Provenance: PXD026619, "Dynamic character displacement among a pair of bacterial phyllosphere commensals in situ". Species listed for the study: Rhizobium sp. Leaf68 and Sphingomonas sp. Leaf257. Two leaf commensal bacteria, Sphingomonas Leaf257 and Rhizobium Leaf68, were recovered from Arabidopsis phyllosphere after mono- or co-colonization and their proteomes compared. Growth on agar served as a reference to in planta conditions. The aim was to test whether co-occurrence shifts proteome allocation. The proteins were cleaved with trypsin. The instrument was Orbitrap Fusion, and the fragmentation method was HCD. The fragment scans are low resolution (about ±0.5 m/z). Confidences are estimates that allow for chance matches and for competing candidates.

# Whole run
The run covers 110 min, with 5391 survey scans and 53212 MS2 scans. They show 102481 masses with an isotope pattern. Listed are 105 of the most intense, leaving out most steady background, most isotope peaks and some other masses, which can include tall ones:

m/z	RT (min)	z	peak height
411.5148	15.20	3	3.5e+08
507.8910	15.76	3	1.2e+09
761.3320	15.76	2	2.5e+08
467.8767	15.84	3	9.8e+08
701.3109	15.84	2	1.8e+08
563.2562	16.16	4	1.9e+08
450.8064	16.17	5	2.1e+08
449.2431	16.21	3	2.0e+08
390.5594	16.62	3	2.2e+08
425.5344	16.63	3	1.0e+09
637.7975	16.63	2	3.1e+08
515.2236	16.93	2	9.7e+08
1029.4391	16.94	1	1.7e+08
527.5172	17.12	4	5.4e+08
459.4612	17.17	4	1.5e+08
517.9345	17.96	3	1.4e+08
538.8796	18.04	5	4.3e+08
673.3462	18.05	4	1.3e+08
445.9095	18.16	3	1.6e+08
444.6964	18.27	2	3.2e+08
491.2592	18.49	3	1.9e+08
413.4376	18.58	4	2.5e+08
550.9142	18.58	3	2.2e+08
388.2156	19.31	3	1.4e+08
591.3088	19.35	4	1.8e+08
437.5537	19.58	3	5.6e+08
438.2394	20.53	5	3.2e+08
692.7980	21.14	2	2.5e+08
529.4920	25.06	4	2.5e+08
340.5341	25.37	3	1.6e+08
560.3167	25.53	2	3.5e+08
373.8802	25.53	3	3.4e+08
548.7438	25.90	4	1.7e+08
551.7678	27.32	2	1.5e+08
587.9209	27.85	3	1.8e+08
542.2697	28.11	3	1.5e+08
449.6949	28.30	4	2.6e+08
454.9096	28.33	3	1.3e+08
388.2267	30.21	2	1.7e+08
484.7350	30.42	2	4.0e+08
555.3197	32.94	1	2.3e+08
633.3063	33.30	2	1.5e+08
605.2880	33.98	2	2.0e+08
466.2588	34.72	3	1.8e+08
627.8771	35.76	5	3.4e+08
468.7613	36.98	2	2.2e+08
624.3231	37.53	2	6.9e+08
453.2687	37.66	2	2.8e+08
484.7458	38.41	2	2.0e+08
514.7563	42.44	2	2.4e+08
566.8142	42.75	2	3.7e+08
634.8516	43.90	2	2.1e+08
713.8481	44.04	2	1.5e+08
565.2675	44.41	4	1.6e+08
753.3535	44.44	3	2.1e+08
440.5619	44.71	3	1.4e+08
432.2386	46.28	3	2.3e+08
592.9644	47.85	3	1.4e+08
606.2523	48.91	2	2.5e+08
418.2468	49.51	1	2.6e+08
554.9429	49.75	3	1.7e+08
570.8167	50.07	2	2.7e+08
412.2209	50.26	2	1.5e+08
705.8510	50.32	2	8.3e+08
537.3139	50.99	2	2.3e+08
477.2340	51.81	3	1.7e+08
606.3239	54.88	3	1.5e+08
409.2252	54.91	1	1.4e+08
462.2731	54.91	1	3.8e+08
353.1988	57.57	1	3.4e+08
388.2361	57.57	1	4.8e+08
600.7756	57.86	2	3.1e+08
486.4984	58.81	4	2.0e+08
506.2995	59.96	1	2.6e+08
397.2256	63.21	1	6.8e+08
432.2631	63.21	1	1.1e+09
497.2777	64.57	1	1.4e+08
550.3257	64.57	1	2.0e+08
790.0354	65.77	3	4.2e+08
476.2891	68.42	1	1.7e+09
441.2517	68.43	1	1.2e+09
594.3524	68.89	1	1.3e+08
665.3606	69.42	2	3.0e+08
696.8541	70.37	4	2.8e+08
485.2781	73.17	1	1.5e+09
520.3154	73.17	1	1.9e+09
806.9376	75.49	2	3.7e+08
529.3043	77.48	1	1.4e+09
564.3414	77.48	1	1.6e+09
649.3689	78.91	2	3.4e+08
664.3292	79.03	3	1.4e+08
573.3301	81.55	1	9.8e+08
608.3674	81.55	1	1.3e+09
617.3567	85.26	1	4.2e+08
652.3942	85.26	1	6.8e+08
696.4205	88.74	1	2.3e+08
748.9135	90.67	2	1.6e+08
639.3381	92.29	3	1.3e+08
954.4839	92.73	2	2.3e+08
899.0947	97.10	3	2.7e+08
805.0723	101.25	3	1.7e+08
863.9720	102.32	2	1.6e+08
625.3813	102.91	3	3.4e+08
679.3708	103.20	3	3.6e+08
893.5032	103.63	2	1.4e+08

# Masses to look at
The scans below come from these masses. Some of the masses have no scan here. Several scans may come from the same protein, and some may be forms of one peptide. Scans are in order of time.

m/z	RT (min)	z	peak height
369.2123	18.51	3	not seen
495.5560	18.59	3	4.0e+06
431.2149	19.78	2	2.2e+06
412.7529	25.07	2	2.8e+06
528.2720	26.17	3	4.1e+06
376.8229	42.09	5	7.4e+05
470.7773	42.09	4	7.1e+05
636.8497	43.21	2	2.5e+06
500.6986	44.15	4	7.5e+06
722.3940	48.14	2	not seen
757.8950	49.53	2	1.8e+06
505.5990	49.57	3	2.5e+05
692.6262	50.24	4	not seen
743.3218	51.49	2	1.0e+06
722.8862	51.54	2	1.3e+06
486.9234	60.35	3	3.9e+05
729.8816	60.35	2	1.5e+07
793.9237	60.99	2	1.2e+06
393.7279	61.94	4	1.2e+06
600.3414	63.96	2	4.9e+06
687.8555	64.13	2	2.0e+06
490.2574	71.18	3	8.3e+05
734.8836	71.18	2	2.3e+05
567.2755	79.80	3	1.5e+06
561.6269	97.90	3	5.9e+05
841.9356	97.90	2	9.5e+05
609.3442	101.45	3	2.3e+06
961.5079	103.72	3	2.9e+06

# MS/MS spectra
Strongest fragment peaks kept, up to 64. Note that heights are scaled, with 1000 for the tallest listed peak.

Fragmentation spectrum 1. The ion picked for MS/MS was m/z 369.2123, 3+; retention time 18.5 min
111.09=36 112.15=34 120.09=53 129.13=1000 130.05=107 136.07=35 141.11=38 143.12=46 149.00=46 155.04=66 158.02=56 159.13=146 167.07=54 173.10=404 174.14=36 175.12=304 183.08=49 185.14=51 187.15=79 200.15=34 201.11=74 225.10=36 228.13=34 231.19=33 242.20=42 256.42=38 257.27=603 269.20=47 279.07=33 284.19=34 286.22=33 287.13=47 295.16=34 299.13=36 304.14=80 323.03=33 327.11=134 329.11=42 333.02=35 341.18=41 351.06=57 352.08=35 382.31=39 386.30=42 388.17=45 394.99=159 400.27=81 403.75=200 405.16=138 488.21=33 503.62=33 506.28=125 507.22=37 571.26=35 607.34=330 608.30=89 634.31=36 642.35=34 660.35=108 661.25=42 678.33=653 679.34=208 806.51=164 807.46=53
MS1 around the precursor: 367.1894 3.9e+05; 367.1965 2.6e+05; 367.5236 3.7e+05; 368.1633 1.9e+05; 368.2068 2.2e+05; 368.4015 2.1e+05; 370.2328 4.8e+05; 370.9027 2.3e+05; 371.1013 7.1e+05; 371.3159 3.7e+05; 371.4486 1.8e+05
Ion assignments:
- 175.12: y1 +R
- 405.16: y3 +TE
- 506.28: y4 +T
- 607.34: y5 +T
- 678.33: y6 +A
- 806.51: y7 +K
- 403.75: y7²⁺
- 187.15: b2 +VS
- 287.13: y2-NH3
- 388.17: y3-NH3
- 488.21: y4-H2O
- 660.35: y6-H2O
- 159.13: a2
- 400.27: a4
- 507.22: y4 13C
- 608.30: y5 13C
- 661.25: y6-H2O 13C
- 679.34: y6 13C
- 807.46: y7 13C
Leading candidate: VSLKATTTER
How sure: 99%
Protein: Bifunctional enzyme IspD/IspF (ispDF, A0ABU5LLJ8, Sphingomonas sanguinis)

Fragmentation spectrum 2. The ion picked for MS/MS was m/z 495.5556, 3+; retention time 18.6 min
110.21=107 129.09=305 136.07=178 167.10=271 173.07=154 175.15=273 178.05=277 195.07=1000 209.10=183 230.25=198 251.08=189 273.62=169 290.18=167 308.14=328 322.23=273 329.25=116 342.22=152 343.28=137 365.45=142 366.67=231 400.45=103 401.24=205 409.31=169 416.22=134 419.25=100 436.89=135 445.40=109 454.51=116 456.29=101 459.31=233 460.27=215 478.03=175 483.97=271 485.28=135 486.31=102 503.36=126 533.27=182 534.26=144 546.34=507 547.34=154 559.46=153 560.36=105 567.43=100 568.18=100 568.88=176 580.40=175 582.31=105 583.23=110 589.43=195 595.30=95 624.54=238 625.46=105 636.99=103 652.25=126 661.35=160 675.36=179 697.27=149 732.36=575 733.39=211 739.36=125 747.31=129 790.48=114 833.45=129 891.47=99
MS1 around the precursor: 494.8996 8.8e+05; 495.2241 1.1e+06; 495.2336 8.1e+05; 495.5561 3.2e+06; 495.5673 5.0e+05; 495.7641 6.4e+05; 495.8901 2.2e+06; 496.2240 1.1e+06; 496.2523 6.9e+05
Ion assignments:
- 175.15: y1 +R
- 322.23: y2 +F
- 459.31: y3 +H
- 546.34: y4 +S
- 675.36: y5 +E
- 732.36: y6 +G
- 833.45: y7 +T
- 503.36: y9²⁺ +DG
- 589.43: y11²⁺ +GD
- 195.07: b2 +GH
- 308.14: b3 +L
- 595.30: b6 +GDD
- 652.25: b7 +G
- 582.31: b12²⁺
- 290.18: b3-H2O
- 167.10: a2
- 110.21: imm H
- 547.34: y4 13C
- 733.39: y6 13C
Leading candidate: GHLGDDGTGESHFR
How sure: 99%
Protein: BolA family transcriptional regulator (HKX05_12810, A0A147ING1, Sphingomonas sanguinis)

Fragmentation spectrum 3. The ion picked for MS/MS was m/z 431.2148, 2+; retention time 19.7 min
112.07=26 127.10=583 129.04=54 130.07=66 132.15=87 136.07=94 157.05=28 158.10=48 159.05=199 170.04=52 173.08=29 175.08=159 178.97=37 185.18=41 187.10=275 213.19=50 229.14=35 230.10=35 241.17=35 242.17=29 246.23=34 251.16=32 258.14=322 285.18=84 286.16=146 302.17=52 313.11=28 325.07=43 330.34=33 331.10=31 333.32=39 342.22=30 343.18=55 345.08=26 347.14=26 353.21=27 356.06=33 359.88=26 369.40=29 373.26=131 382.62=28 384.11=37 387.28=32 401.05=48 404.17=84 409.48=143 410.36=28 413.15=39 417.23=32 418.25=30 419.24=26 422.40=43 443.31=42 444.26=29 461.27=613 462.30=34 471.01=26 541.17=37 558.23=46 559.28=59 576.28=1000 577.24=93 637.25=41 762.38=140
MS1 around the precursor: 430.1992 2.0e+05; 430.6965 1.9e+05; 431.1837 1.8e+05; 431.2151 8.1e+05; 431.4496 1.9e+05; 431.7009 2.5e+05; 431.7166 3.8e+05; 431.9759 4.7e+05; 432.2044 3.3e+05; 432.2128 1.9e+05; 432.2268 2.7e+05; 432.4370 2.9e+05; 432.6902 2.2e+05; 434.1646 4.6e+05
Ion assignments:
- 175.08: y1 +R
- 246.23: y2 +A
- 347.14: y3 +T
- 404.17: y4 +G
- 461.27: y5 +G
- 576.28: y6 +D
- 762.38: y7 +W
- 286.16: b2 +VW
- 158.10: y1-NH3
- 229.14: y2-NH3
- 443.31: y5-H2O
- 558.23: y6-H2O
- 559.28: y6-NH3
- 258.14: a2
- 373.26: a3
- 159.05: imm W
- 462.30: y5 13C
- 577.24: y6 13C
Leading candidate: VWDGGTAR
How sure: 99%
Protein: Signal peptide peptidase SppA (sppA, A0ABU5LUD8, Sphingomonas sanguinis)

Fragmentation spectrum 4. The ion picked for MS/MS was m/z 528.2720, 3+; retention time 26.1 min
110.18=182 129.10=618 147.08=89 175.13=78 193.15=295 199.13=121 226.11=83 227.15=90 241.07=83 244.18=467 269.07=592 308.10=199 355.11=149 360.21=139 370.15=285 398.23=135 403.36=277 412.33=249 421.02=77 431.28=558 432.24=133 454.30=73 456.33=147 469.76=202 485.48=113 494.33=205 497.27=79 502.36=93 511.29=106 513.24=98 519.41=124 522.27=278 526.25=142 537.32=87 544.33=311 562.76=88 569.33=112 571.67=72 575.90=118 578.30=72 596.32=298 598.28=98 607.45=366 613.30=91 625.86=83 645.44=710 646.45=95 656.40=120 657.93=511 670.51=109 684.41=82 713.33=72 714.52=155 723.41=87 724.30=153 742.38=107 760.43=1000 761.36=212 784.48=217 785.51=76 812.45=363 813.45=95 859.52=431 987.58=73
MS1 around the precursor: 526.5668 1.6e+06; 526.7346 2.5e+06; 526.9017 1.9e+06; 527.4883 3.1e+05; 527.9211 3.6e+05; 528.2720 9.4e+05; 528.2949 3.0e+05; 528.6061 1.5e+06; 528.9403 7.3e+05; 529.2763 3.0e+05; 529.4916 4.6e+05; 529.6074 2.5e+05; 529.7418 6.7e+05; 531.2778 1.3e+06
Ion assignments:
- 175.13: y1 +R
- 360.21: y3 +QG
- 431.28: y4 +A
- 544.33: y5 +I
- 645.44: y6 +T
- 760.43: y7 +D
- 859.52: y8 +V
- 987.58: y9 +K
- 494.33: y9²⁺
- 607.45: y11²⁺ +PE
- 657.93: y12²⁺ +T
- 723.41: y13²⁺ +M
- 269.07: b2 +HM
- 370.15: b3 +T
- 596.32: b5 +PE
- 724.30: b6 +K
- 412.33: b7²⁺ +V
- 469.76: b8²⁺ +D
- 742.38: y7-H2O
- 485.48: y9-H2O²⁺
- 714.52: y13-H2O²⁺
- 578.30: b5-H2O
- 403.36: b7-H2O²⁺
- 511.29: b9-H2O²⁺
- 241.07: a2
- 522.27: parent-H2O³⁺
- 110.18: imm H
- 432.24: y4 13C
- 646.45: y6 13C
- 761.36: y7 13C
Leading candidate: HMTPEKVDTIAQGR
How sure: 99%
Protein: Signal peptide peptidase SppA (sppA, A0ABU5LUD8, Sphingomonas sanguinis)

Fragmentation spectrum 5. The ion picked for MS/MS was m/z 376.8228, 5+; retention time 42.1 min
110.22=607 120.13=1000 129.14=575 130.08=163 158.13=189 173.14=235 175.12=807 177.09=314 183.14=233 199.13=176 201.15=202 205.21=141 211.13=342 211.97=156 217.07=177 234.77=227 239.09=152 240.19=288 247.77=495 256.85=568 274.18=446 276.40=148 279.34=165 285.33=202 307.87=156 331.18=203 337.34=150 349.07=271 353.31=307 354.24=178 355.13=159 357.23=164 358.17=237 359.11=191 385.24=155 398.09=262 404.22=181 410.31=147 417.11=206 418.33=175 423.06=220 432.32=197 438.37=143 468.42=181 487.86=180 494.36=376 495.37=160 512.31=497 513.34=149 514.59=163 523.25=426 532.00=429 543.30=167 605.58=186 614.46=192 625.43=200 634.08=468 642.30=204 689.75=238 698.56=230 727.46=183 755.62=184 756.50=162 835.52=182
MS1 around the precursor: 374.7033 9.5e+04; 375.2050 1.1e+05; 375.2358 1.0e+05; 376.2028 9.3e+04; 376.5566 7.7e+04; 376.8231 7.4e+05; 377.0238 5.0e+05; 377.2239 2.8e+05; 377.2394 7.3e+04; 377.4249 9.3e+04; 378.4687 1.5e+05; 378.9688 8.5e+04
Ion assignments:
- 175.12: y1 +R
- 274.18: y2 +V
- 512.31: y4 +HT
- 625.43: y5 +L
- 835.52: y7 +PL
- 532.00: y9²⁺ +AR
- 605.58: y10²⁺ +F
- 634.08: y11²⁺ +G
- 698.56: y12²⁺ +E
- 129.14: b2²⁺ +KK
- 614.46: b5 +IDE
- 307.87: b5²⁺
- 523.25: b9²⁺
- 158.13: y1-NH3
- 357.23: y3-H2O
- 358.17: y3-NH3
- 239.09: b2-H2O
- 240.19: b2-NH3
- 110.22: imm H
- 120.13: imm F
- 513.34: y4 13C
Leading candidate: KKIDEGFARPLLHTVR
How sure: 99%
Protein: Response regulator transcription factor (HKX05_01085, A0A7Y7QY48, Sphingomonas sanguinis)

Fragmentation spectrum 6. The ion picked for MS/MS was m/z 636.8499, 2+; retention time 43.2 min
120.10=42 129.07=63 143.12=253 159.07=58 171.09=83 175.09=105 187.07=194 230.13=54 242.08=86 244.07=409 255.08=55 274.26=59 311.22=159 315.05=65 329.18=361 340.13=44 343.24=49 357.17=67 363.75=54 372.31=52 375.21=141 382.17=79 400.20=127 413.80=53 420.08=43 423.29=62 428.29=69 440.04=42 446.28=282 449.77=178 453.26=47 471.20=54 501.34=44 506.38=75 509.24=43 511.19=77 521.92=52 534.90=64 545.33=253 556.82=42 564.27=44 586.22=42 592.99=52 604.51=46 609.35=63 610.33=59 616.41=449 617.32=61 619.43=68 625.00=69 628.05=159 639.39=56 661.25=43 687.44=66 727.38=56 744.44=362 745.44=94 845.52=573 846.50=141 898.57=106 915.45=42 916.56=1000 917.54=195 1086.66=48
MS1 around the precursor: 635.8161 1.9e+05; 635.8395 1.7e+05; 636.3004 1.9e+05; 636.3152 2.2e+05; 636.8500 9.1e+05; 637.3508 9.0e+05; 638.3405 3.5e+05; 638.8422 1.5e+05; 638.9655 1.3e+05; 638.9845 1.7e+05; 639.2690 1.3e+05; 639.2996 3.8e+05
Ion assignments:
- 175.09: y1 +R
- 274.26: y2 +V
- 375.21: y3 +T
- 446.28: y4 +A
- 545.33: y5 +V
- 616.41: y6 +A
- 744.44: y7 +Q
- 845.52: y8 +T
- 423.29: y8²⁺
- 916.56: y9 +A
- 1086.66: y11 +GI
- 187.07: b2 +GE
- 244.07: b3 +G
- 357.17: b4 +I
- 727.38: y7-NH3
- 449.77: y9-H2O²⁺
- 511.19: b6-H2O
- 639.39: b7-H2O
- 159.07: a2
- 329.18: a4
- 400.20: a5
- 898.57: b10 or y9-H2O
- 628.05: parent-H2O²⁺
- 617.32: y6 13C
- 745.44: y7 13C
- 846.50: y8 13C
- 917.54: y9 13C
Leading candidate: GEGIATQAVATVR
How sure: 99%
Protein: Bifunctional enzyme IspD/IspF (ispDF, A0ABU5LLJ8, Sphingomonas sanguinis)

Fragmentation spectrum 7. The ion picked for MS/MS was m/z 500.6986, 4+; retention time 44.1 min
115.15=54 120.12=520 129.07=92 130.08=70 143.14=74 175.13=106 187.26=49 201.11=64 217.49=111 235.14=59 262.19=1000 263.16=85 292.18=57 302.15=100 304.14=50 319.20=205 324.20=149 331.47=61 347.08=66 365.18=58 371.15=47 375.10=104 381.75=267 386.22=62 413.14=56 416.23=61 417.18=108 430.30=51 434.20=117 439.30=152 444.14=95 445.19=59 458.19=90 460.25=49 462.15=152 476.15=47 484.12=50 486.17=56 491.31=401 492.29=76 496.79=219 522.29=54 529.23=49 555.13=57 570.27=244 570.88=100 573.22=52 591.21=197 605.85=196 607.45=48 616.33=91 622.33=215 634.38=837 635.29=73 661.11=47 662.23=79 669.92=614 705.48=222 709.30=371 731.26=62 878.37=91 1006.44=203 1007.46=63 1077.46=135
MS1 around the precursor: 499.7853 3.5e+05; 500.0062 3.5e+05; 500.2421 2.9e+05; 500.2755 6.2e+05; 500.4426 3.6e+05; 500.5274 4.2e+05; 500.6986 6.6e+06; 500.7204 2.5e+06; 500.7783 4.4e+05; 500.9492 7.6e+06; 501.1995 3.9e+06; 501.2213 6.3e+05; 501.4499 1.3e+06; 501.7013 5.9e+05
Ion assignments: no assignments
Leading candidate: unidentified

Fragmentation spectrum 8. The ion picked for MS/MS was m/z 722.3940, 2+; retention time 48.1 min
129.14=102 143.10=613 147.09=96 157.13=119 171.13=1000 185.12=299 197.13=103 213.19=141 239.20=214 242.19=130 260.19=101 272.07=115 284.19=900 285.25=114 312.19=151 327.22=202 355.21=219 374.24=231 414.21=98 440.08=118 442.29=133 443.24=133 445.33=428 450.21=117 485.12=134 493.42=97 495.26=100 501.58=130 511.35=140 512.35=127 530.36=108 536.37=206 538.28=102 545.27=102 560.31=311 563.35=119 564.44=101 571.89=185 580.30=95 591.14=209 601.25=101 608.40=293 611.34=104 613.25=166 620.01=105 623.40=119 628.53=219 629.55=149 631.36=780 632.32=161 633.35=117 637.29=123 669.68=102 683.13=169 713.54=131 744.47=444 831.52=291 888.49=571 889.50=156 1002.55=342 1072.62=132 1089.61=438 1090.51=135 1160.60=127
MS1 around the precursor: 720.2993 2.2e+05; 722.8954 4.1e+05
Ion assignments:
- 147.09: y1 +K
- 260.19: y2 +L
- 374.24: y3 +N
- 445.33: y4 +A
- 560.31: y5 +D
- 631.36: y6 +A
- 744.47: y7 +I
- 831.52: y8 +S
- 888.49: y9 +G
- 1002.55: y10 +N
- 1089.61: y11 +S
- 545.27: y11²⁺
- 1160.60: y12 +A
- 171.13: b2 +AV
- 284.19: b3 +L
- 355.21: b4 +A
- 442.29: b5 +S
- 613.25: b7 +NG
- 129.14: y1-H2O
- 242.19: y2-H2O
- 538.28: b6-H2O
- 143.10: a2
- 327.22: a4
- 414.21: a5
- 713.54: parent-H2O²⁺
- 632.32: y6 13C
- 889.50: y9 13C
- 1090.51: y11 13C
Leading candidate: AVLASNGSIADANLK
How sure: 99%
Protein: Signal peptide peptidase SppA (sppA, A0ABU5LUD8, Sphingomonas sanguinis)

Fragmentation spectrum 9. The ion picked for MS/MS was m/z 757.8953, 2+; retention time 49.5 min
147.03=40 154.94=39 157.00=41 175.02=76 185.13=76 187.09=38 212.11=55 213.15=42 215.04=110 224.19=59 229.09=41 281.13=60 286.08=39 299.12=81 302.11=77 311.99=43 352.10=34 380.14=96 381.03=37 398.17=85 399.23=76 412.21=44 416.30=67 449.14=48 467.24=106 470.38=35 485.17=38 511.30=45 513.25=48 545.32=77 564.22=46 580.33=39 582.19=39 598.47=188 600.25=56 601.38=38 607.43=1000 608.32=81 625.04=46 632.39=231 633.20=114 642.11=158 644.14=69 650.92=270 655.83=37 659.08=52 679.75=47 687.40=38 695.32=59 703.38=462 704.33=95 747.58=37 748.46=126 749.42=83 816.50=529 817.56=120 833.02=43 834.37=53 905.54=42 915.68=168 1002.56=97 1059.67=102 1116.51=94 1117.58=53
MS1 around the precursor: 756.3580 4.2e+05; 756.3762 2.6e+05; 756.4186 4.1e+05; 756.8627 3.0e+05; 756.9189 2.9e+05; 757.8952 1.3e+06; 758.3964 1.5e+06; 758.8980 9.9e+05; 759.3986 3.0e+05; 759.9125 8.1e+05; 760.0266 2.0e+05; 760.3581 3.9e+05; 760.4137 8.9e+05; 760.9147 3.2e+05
Ion assignments:
- 175.02: y1 +R
- 416.30: y3 +QI
- 545.32: y4 +E
- 632.39: y5 +S
- 703.38: y6 +A
- 816.50: y7 +L
- 915.68: y8 +V
- 1002.56: y9 +S
- 1059.67: y10 +G
- 1116.51: y11 +G
- 607.43: y12²⁺ +P
- 650.92: y13²⁺ +S
- 215.04: b2 +VD
- 302.11: b3 +S
- 513.25: b6 +PGG
- 600.25: b7 +S
- 398.17: y3-H2O
- 598.47: y12-H2O²⁺
- 642.11: y13-H2O²⁺
- 582.19: b7-H2O
- 187.09: a2
- 485.17: a6
- 633.20: y5 13C
- 704.33: y6 13C
- 817.56: y7 13C
- 1117.58: y11 13C
Leading candidate: VDSPGGSVLASEQIR
How sure: 99%
Protein: Signal peptide peptidase SppA (sppA, A0ABU5LUD8, Sphingomonas sanguinis)

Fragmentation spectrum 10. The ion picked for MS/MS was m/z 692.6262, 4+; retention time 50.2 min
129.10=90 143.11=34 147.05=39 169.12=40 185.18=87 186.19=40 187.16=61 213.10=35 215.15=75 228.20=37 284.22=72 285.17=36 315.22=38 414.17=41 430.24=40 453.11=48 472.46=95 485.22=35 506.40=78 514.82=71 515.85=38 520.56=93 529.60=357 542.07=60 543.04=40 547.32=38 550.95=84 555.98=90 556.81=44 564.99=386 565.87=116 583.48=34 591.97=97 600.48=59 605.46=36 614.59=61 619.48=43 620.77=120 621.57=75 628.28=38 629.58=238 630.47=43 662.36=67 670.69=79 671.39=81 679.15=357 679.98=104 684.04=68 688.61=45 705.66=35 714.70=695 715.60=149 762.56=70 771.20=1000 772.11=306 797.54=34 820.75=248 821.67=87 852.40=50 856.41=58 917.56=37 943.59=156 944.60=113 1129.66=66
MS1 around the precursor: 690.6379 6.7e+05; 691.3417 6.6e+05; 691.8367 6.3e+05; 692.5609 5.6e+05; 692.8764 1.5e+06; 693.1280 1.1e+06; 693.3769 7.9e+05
Ion assignments: no assignments
Leading candidate: unknown

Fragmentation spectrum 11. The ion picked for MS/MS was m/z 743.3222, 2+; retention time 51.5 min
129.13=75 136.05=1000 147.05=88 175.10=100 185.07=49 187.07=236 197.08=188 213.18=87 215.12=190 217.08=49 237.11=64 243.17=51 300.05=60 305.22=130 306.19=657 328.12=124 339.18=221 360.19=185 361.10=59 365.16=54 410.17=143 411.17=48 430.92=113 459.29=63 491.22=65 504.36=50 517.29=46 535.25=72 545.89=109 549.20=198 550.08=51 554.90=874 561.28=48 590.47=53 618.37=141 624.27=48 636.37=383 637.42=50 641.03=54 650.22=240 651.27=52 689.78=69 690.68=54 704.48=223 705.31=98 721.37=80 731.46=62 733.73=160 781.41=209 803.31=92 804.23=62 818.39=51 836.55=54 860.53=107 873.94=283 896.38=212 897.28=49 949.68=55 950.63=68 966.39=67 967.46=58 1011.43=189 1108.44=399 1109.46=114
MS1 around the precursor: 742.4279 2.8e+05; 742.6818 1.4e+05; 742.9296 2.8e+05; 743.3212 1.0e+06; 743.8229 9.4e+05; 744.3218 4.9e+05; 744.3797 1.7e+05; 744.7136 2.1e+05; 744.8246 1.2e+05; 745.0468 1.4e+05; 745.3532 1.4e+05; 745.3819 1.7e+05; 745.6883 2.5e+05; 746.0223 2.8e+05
Ion assignments:
- 175.10: y1 +R
- 306.19: y2 +M
- 549.20: y5 +GAD
- 650.22: y6 +T
- 781.41: y7 +M
- 896.38: y8 +D
- 1011.43: y9 +D
- 1108.44: y10 +P
- 554.90: y10²⁺
- 636.37: y11²⁺ +Y
- 215.12: b2 +IT
- 545.89: y10-H2O²⁺
- 197.08: b2-H2O
- 360.19: b3-H2O
- 818.39: b7-H2O
- 187.07: a2
- 966.39: a9
- 136.05: imm Y
- 361.10: b3-H2O 13C
- 550.08: y5 13C
- 651.27: y6 13C
- 897.28: y8 13C
- 1109.46: y10 13C
Leading candidate: ITYPDDMTGADMR
How sure: 99%
Protein: Bifunctional enzyme IspD/IspF (ispDF, A0ABU5LLJ8, Sphingomonas sanguinis)

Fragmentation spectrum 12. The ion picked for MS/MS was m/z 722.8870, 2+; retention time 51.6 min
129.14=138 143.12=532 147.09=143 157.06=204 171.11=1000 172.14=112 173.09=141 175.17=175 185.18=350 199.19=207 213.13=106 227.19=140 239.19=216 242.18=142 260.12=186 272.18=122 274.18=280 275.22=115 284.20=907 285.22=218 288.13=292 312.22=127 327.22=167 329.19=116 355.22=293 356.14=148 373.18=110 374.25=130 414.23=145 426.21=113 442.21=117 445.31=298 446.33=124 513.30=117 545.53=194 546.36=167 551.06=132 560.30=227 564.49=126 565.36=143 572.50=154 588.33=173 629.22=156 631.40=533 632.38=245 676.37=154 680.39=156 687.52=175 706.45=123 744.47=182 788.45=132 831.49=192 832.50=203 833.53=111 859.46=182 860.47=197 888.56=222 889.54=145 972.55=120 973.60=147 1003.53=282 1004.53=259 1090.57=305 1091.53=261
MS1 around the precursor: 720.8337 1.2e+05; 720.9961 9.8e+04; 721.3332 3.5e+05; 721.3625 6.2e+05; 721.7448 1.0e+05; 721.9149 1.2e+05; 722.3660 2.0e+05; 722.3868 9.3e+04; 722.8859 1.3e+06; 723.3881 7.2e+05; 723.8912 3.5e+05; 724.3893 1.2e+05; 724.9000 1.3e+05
Compared with scan 8, this peptide measures about 0.99 Da heavier. Recurring here: scan 8's y2, y3, y4, y5, y6, y7, y8 and y9.
Ion assignments:
- 147.09: y1 +K
- 260.12: y2 +L
- 374.25: y3 +N
- 445.31: y4 +A
- 560.30: y5 +D
- 631.40: y6 +A
- 744.47: y7 +I
- 831.49: y8 +S
- 888.56: y9 +G
- 1003.53: y10 +N(deam)
- 1090.57: y11 +S
- 687.52: y14²⁺ +VLA
- 171.11: b2 +AV
- 284.20: b3 +L
- 355.22: b4 +A
- 442.21: b5 +S
- 129.14: y1-H2O
- 242.18: y2-H2O
- 143.12: a2
- 327.22: a4
- 414.23: a5
- 972.55: a11
- 446.33: y4 13C
- 632.38: y6 13C
- 889.54: y9 13C
- 1091.53: y11 13C
Leading candidate: AVLASN(deam)GSIADANLK
How sure: 95%
Protein: Signal peptide peptidase SppA (sppA, A0ABU5LUD8, Sphingomonas sanguinis)

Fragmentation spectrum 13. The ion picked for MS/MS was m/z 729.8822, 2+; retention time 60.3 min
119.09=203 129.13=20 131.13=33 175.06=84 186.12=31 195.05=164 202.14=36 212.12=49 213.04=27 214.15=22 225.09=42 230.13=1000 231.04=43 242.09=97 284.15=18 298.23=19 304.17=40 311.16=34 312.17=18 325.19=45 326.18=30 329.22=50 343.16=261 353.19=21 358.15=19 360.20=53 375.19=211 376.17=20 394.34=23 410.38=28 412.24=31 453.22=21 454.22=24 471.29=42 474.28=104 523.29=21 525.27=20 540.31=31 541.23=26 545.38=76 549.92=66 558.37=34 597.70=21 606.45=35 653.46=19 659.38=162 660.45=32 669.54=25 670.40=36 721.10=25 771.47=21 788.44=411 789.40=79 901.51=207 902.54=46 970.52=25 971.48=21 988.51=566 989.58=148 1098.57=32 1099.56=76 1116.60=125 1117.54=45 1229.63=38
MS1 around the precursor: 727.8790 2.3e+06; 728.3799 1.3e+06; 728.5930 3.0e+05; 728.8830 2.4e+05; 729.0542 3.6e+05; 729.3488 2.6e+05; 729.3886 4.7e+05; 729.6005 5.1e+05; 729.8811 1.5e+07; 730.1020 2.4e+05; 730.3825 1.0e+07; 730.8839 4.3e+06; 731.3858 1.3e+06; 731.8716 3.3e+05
Ion assignments:
- 175.06: y1 +R
- 304.17: y2 +E
- 375.19: y3 +A
- 474.28: y4 +V
- 545.38: y5 +A
- 659.38: y6 +N
- 788.44: y7 +E
- 901.51: y8 +I
- 988.51: y9 +S
- 1116.60: y10 +Q
- 1229.63: y11 +L
- 230.13: b2 +TQ
- 343.16: b3 +L
- 471.29: b4 +Q
- 558.37: b5 +S
- 358.15: y3-NH3
- 771.47: y7-NH3
- 970.52: y9-H2O
- 1098.57: y10-H2O
- 1099.56: y10-NH3
- 212.12: b2-H2O
- 325.19: b3-H2O
- 453.22: b4-H2O
- 454.22: b4-NH3
- 540.31: b5-H2O
- 653.46: b6-H2O
- 202.14: a2
- 376.17: y3 13C
- 660.45: y6 13C
- 789.40: y7 13C
- 902.54: y8 13C
- 989.58: y9 13C
- 1117.54: y10 13C
Leading candidate: TQLQSIENAVAER
How sure: 99%
Protein: Nitrile hydratase (N4G62_05755, A0ABU5LNL6, Sphingomonas sanguinis)

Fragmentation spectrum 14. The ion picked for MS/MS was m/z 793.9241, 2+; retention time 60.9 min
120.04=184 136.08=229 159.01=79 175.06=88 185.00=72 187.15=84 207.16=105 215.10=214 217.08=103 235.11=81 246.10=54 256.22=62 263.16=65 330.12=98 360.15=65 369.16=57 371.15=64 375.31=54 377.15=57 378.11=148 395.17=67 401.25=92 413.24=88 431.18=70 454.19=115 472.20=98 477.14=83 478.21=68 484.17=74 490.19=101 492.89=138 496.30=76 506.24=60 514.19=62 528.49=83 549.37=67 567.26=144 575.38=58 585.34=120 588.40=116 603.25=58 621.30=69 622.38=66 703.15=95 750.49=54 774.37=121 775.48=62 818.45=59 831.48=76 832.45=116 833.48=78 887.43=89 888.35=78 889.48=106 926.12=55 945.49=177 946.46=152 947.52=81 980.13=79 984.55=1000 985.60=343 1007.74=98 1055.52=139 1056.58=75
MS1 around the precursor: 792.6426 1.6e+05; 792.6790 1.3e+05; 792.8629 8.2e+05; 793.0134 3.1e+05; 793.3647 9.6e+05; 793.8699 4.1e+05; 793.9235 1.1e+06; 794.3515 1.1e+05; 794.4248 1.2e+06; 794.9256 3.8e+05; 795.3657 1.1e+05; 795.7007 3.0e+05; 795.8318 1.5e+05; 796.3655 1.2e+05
Ion assignments:
- 175.06: y1 +R
- 246.10: y2 +A
- 588.40: y5 +QIT
- 774.37: y7 +AD
- 887.43: y8 +I
- 984.55: y9 +P
- 492.89: y9²⁺
- 1055.52: y10 +A
- 528.49: y10²⁺
- 217.08: b2 +TD
- 330.12: b3 +I
- 431.18: b4 +T
- 603.25: b6 +TA
- 413.24: b4-H2O
- 514.19: b5-H2O
- 585.34: b6-H2O
- 575.38: a6
- 775.48: y7 13C
- 985.60: y9 13C
- 1056.58: y10 13C
Leading candidate: TDITTAPIADQITAR
How sure: 99%
Protein: BolA family transcriptional regulator (HKX05_12810, A0A147ING1, Sphingomonas sanguinis)

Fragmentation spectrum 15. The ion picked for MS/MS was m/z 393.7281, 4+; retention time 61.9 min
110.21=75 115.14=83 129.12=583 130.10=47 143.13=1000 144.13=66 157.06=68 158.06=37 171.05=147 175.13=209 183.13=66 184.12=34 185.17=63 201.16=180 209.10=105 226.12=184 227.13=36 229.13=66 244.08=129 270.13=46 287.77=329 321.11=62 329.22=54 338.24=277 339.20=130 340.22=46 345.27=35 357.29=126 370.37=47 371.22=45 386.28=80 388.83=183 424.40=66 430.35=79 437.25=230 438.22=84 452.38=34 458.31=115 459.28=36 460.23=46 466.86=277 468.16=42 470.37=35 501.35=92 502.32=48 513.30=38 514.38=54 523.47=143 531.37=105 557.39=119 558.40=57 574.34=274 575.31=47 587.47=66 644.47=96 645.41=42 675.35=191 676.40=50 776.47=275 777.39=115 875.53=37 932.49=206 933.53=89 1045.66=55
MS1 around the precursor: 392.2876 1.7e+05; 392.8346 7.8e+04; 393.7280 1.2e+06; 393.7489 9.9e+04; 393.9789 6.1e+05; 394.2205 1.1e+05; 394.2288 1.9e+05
Ion assignments:
- 175.13: y1 +R
- 338.24: y2 +Y
- 437.25: y3 +V
- 574.34: y4 +H
- 287.77: y4²⁺
- 675.35: y5 +T
- 776.47: y6 +T
- 388.83: y6²⁺
- 875.53: y7 +V
- 932.49: y8 +G
- 1045.66: y9 +L
- 523.47: y9²⁺
- 587.47: y10²⁺ +K
- 171.05: b2 +GL
- 143.13: a2
- 466.86: y8²⁺ or b13³⁺
- 110.21: imm H
- 575.31: y4 13C
- 676.40: y5 13C
- 777.39: y6 13C
- 933.53: y8 13C
Leading candidate: GLIDKLGVTTHVYR
How sure: 99%
Protein: Signal peptide peptidase SppA (sppA, A0ABU5LUD8, Sphingomonas sanguinis)

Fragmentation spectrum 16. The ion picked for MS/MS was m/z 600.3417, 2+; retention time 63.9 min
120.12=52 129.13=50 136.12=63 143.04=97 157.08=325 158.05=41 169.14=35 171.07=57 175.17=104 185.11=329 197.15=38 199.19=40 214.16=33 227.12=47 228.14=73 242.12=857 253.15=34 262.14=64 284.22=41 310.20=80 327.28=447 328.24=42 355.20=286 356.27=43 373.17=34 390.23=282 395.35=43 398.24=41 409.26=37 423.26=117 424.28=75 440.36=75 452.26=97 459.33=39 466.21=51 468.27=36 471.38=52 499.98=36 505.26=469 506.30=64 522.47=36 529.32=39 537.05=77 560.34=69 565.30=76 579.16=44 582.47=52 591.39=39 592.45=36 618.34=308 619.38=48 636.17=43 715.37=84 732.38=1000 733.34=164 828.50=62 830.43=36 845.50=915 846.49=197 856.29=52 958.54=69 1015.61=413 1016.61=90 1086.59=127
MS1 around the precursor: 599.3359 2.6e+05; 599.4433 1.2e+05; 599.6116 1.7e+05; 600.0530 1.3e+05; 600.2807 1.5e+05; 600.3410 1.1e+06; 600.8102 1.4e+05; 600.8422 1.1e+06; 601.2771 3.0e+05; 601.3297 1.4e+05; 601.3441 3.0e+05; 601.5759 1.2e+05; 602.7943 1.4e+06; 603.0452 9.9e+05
Ion assignments:
- 175.17: y1 +R
- 262.14: y2 +S
- 390.23: y3 +Q
- 505.26: y4 +D
- 618.34: y5 +I
- 732.38: y6 +N
- 845.50: y7 +L
- 423.26: y7²⁺
- 958.54: y8 +L
- 1015.61: y9 +G
- 1086.59: y10 +A
- 185.11: b2 +IA
- 242.12: b3 +G
- 355.20: b4 +L
- 468.27: b5 +L
- 582.47: b6 +N
- 373.17: y3-NH3
- 715.37: y6-NH3
- 828.50: y7-NH3
- 565.30: b6-NH3
- 214.16: a3
- 327.28: a4
- 440.36: a5
- 157.08: a2 or y1-H2O
- 591.39: parent-H2O²⁺
- 356.27: b4 13C
- 506.30: y4 13C
- 619.38: y5 13C
- 733.34: y6 13C
- 846.49: y7 13C
- 1016.61: y9 13C
Leading candidate: IAGLLNIDQSR
How sure: 99%
Protein: Bifunctional enzyme IspD/IspF (ispDF, A0ABU5LLJ8, Sphingomonas sanguinis)

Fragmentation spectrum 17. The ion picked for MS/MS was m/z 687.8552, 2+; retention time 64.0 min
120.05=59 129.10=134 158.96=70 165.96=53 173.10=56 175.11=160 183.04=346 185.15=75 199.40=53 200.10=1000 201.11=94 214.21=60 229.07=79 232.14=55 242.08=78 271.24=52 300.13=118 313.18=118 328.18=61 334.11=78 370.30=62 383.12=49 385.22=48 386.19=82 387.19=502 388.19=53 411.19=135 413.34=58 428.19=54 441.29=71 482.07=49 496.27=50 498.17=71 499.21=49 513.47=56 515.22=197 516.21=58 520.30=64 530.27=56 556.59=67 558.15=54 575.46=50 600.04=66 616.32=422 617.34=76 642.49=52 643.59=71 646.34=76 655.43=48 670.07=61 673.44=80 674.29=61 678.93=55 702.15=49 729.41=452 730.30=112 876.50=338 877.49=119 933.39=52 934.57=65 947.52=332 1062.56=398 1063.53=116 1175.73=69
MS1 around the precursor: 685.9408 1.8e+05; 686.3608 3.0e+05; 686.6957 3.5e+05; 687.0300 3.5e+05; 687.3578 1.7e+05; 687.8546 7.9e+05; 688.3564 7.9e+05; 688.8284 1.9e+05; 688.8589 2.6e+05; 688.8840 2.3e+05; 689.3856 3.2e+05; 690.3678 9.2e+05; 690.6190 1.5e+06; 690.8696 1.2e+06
Ion assignments:
- 175.11: y1 +R
- 387.19: y3 +PD
- 515.22: y4 +Q
- 616.32: y5 +T
- 729.41: y6 +L
- 876.50: y7 +F
- 947.52: y8 +A
- 1062.56: y9 +D
- 1175.73: y10 +I
- 200.10: b2 +AQ
- 313.18: b3 +I
- 428.19: b4 +D
- 646.34: b6 +AF
- 498.17: y4-NH3
- 183.04: b2-NH3
- 411.19: b4-NH3
- 678.93: parent-H2O²⁺
- 120.05: imm F
- 388.19: y3 13C
- 516.21: y4 13C
- 617.34: y5 13C
- 730.30: y6 13C
- 877.49: y7 13C
- 1063.53: y9 13C
Leading candidate: AQIDAFLTQPDR
How sure: 99%
Protein: Signal peptide peptidase SppA (sppA, A0ABU5LUD8, Sphingomonas sanguinis)

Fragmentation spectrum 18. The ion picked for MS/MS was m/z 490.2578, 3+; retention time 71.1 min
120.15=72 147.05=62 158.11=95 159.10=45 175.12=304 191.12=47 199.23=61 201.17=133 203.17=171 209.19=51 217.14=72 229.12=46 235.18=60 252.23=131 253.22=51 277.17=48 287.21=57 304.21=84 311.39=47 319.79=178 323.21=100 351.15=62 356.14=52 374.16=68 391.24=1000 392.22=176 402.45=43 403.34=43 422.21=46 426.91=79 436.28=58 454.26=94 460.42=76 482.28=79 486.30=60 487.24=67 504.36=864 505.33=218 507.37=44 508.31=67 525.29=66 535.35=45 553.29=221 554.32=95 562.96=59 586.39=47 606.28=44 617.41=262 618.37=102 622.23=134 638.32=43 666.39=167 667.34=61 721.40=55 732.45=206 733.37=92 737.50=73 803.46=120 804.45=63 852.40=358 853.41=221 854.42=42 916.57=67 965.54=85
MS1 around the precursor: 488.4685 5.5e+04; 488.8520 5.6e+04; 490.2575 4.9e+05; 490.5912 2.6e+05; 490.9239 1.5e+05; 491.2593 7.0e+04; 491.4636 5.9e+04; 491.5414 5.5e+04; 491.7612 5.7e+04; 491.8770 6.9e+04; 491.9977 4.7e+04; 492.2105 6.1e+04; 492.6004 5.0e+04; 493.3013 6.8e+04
Ion assignments:
- 175.12: y1 +R
- 304.21: y2 +E
- 391.24: y3 +S
- 504.36: y4 +L
- 617.41: y5 +L
- 732.45: y6 +D
- 803.46: y7 +A
- 402.45: y7²⁺
- 916.57: y8 +L
- 562.96: y10²⁺ +HA
- 482.28: b4
- 553.29: b5 +A
- 277.17: b5²⁺
- 666.39: b6 +L
- 737.50: b7 +A
- 852.40: b8 +D
- 426.91: b8²⁺
- 965.54: b9 +L
- 158.11: y1-NH3
- 287.21: y2-NH3
- 486.30: y4-H2O
- 487.24: y4-NH3
- 535.35: b5-H2O
- 203.17: a2
- 454.26: a4
- 525.29: a5
- 392.22: y3 13C
- 505.33: y4 13C
- 554.32: b5 13C
- 618.37: y5 13C
- 667.34: b6 13C
- 733.37: y6 13C
- 804.45: y7 13C
- 853.41: b8 13C
Leading candidate: MVNHALADLLSER
How sure: 99%
Protein: BolA family transcriptional regulator (HKX05_12810, A0A147ING1, Sphingomonas sanguinis)

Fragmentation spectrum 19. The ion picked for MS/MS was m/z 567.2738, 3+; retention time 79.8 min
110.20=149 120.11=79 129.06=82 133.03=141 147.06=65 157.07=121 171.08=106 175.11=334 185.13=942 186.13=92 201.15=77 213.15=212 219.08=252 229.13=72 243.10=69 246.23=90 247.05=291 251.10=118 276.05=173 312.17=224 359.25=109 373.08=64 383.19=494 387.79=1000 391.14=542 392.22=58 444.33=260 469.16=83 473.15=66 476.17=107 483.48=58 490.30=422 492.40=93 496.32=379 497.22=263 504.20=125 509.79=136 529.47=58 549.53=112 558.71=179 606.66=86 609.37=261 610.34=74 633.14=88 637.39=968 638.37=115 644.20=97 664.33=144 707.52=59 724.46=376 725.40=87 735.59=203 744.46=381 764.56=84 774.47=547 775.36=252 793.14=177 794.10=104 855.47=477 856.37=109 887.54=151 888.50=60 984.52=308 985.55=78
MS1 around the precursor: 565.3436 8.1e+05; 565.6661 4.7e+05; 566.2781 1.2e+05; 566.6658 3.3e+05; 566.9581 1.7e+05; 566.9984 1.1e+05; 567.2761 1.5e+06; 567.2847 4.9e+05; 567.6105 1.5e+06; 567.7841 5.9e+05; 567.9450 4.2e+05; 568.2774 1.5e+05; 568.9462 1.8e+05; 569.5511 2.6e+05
Ion assignments:
- 175.11: y1 +R
- 312.17: y2 +H
- 383.19: y3 +A
- 496.32: y4 +L
- 609.37: y5 +L
- 724.46: y6 +D
- 855.47: y7 +M
- 984.52: y8 +E
- 549.53: y9²⁺ +L
- 606.66: y10²⁺ +D
- 664.33: y11²⁺ +D
- 744.46: y12²⁺ +C(cam)
- 213.15: b2 +LV
- 373.08: b3 +C(cam)
- 707.52: y6-NH3
- 185.13: a2
- 157.07: y1-H2O or y2²⁺
- 110.20: imm H
- 610.34: y5 13C
- 725.40: y6 13C
- 856.37: y7 13C
- 985.55: y8 13C
Leading candidate: LVC(cam)DDLEMDLLAHR
How sure: 99%
Protein: Response regulator transcription factor (HKX05_01085, A0A7Y7QY48, Sphingomonas sanguinis)

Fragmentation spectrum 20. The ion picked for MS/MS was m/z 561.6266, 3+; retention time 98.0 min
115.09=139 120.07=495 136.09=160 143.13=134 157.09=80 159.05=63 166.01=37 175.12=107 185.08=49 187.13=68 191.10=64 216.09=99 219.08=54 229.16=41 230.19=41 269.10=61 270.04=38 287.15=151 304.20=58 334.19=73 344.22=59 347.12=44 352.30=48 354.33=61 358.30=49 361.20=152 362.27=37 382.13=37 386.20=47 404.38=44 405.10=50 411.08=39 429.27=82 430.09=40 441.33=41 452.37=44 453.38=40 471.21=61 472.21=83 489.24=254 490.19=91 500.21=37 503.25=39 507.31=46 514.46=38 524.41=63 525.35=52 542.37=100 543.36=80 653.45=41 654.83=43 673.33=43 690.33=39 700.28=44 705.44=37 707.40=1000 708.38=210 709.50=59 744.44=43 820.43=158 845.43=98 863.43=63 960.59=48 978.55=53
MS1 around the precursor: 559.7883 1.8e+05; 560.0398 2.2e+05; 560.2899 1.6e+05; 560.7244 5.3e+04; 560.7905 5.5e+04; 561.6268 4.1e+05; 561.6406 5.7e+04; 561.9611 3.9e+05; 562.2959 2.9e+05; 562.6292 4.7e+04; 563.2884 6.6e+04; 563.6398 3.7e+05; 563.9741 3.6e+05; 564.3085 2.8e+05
Ion assignments:
- 175.12: y1 +R
- 361.20: y2 +W
- 489.24: y3 +Q
- 707.40: y5 +FA
- 820.43: y6 +L
- 978.55: y8 +GT
- 143.13: b2 +AA
- 230.19: b3 +S
- 358.30: b4 +Q
- 429.27: b5 +A
- 542.37: b6 +L
- 705.44: b7 +Y
- 863.43: b9 +GT
- 157.09: y1-H2O
- 471.21: y3-H2O
- 472.21: y3-NH3
- 690.33: y5-NH3
- 845.43: b9-H2O
- 115.09: a2
- 120.07: imm F
- 136.09: imm Y
- 159.05: imm W
- 362.27: y2 13C
- 490.19: y3 13C
- 708.38: y5 13C
Leading candidate: AASQALYGTLFAQWR
How sure: 99%
Protein: Signal peptide peptidase SppA (sppA, A0ABU5LUD8, Sphingomonas sanguinis)

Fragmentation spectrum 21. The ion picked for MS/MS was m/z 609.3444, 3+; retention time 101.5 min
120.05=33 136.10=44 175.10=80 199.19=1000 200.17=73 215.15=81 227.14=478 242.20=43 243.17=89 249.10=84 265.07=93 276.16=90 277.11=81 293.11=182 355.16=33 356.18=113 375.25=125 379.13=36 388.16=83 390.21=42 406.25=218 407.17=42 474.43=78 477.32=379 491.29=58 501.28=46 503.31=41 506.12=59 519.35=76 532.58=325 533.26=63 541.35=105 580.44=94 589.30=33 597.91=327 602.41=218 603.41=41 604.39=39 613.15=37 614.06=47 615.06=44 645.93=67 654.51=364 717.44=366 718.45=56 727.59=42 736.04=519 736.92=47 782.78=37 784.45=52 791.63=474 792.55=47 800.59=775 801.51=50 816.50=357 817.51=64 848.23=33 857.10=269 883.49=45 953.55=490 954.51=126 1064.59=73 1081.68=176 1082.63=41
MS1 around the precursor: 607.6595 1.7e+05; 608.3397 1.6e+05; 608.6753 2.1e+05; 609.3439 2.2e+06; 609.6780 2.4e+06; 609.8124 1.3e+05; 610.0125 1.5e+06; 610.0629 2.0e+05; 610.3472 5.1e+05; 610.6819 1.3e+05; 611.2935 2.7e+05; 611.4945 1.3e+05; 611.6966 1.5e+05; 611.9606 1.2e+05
Ion assignments:
- 175.10: y1 +R
- 276.16: y2 +T
- 375.25: y3 +V
- 474.43: y4 +V
- 602.41: y5 +Q
- 717.44: y6 +D
- 816.50: y7 +V
- 953.55: y8 +H
- 477.32: y8²⁺
- 1081.68: y9 +Q
- 541.35: y9²⁺
- 597.91: y10²⁺ +L
- 654.51: y11²⁺ +L
- 736.04: y12²⁺ +Y
- 800.59: y13²⁺ +E
- 857.10: y14²⁺ +L
- 227.14: b2 +LL
- 356.18: b3 +E
- 519.35: b4 +Y
- 1064.59: y9-NH3
- 791.63: y13-H2O²⁺
- 501.28: b4-H2O
- 199.19: a2
- 136.10: imm Y
- 603.41: y5 13C
- 718.45: y6 13C
- 954.51: y8 13C
- 1082.63: y9 13C
Leading candidate: LLEYLLQHVDQVVTR
How sure: 99%
Protein: Response regulator transcription factor (HKX05_01085, A0A7Y7QY48, Sphingomonas sanguinis)

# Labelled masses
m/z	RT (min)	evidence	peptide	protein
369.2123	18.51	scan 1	VSLKATTTER	ispDF
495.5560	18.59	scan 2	GHLGDDGTGESHFR	BolA family transcriptional regulator (A0A147ING1)
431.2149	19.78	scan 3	VWDGGTAR	sppA
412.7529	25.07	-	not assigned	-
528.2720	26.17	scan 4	HMTPEKVDTIAQGR	sppA
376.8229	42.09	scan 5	KKIDEGFARPLLHTVR	Response regulator transcription factor (A0A7Y7QY48)
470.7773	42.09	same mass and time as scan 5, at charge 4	KKIDEGFARPLLHTVR	Response regulator transcription factor (A0A7Y7QY48)
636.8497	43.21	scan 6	GEGIATQAVATVR	ispDF
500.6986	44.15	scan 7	not assigned	-
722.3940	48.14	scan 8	AVLASNGSIADANLK	sppA
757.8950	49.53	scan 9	VDSPGGSVLASEQIR	sppA
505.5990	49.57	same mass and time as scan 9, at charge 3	VDSPGGSVLASEQIR	sppA
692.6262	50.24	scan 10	not assigned	-
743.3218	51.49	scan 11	ITYPDDMTGADMR	ispDF
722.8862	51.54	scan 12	AVLASN(deam)GSIADANLK	sppA
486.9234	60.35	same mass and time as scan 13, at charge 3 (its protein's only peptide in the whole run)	TQLQSIENAVAER	Nitrile hydratase (A0ABU5LNL6) (rests on one peptide)
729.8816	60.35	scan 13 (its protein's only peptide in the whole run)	TQLQSIENAVAER	Nitrile hydratase (A0ABU5LNL6) (rests on one peptide)
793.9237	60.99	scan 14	TDITTAPIADQITAR	BolA family transcriptional regulator (A0A147ING1)
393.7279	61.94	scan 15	GLIDKLGVTTHVYR	sppA
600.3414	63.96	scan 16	IAGLLNIDQSR	ispDF
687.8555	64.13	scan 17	AQIDAFLTQPDR	sppA
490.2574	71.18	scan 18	MVNHALADLLSER	BolA family transcriptional regulator (A0A147ING1)
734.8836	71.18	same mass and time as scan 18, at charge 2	MVNHALADLLSER	BolA family transcriptional regulator (A0A147ING1)
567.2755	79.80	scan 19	LVC(cam)DDLEMDLLAHR	Response regulator transcription factor (A0A7Y7QY48)
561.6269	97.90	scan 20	AASQALYGTLFAQWR	sppA
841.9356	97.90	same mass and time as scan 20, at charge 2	AASQALYGTLFAQWR	sppA
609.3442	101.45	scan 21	LLEYLLQHVDQVVTR	Response regulator transcription factor (A0A7Y7QY48)
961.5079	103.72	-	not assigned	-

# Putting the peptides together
- Scans 1, 6, 11 and 16: 4 peptides of Bifunctional enzyme IspD/IspF (ispDF, A0ABU5LLJ8, Sphingomonas sanguinis). These scans cover residues 208-220, 340-360 and 367-379 of its 386 residues.
- Scans 2, 14 and 18: 3 peptides of BolA family transcriptional regulator (HKX05_12810, A0A147ING1, Sphingomonas sanguinis). These scans cover residues 2-16, 37-50 and 69-81 of its 94 residues.
- Scans 3, 4, 8, 9, 12, 15, 17 and 20: 7 peptides of Signal peptide peptidase SppA (sppA, A0ABU5LUD8, Sphingomonas sanguinis). These scans cover residues 205-218, 240-254, 264-290, 387-401 and 513-534 of its 653 residues.
- Scans 5, 19 and 21: 3 peptides of Response regulator transcription factor (HKX05_01085, A0A7Y7QY48, Sphingomonas sanguinis). These scans cover residues 132-145, 162-176 and 204-219 of its 229 residues.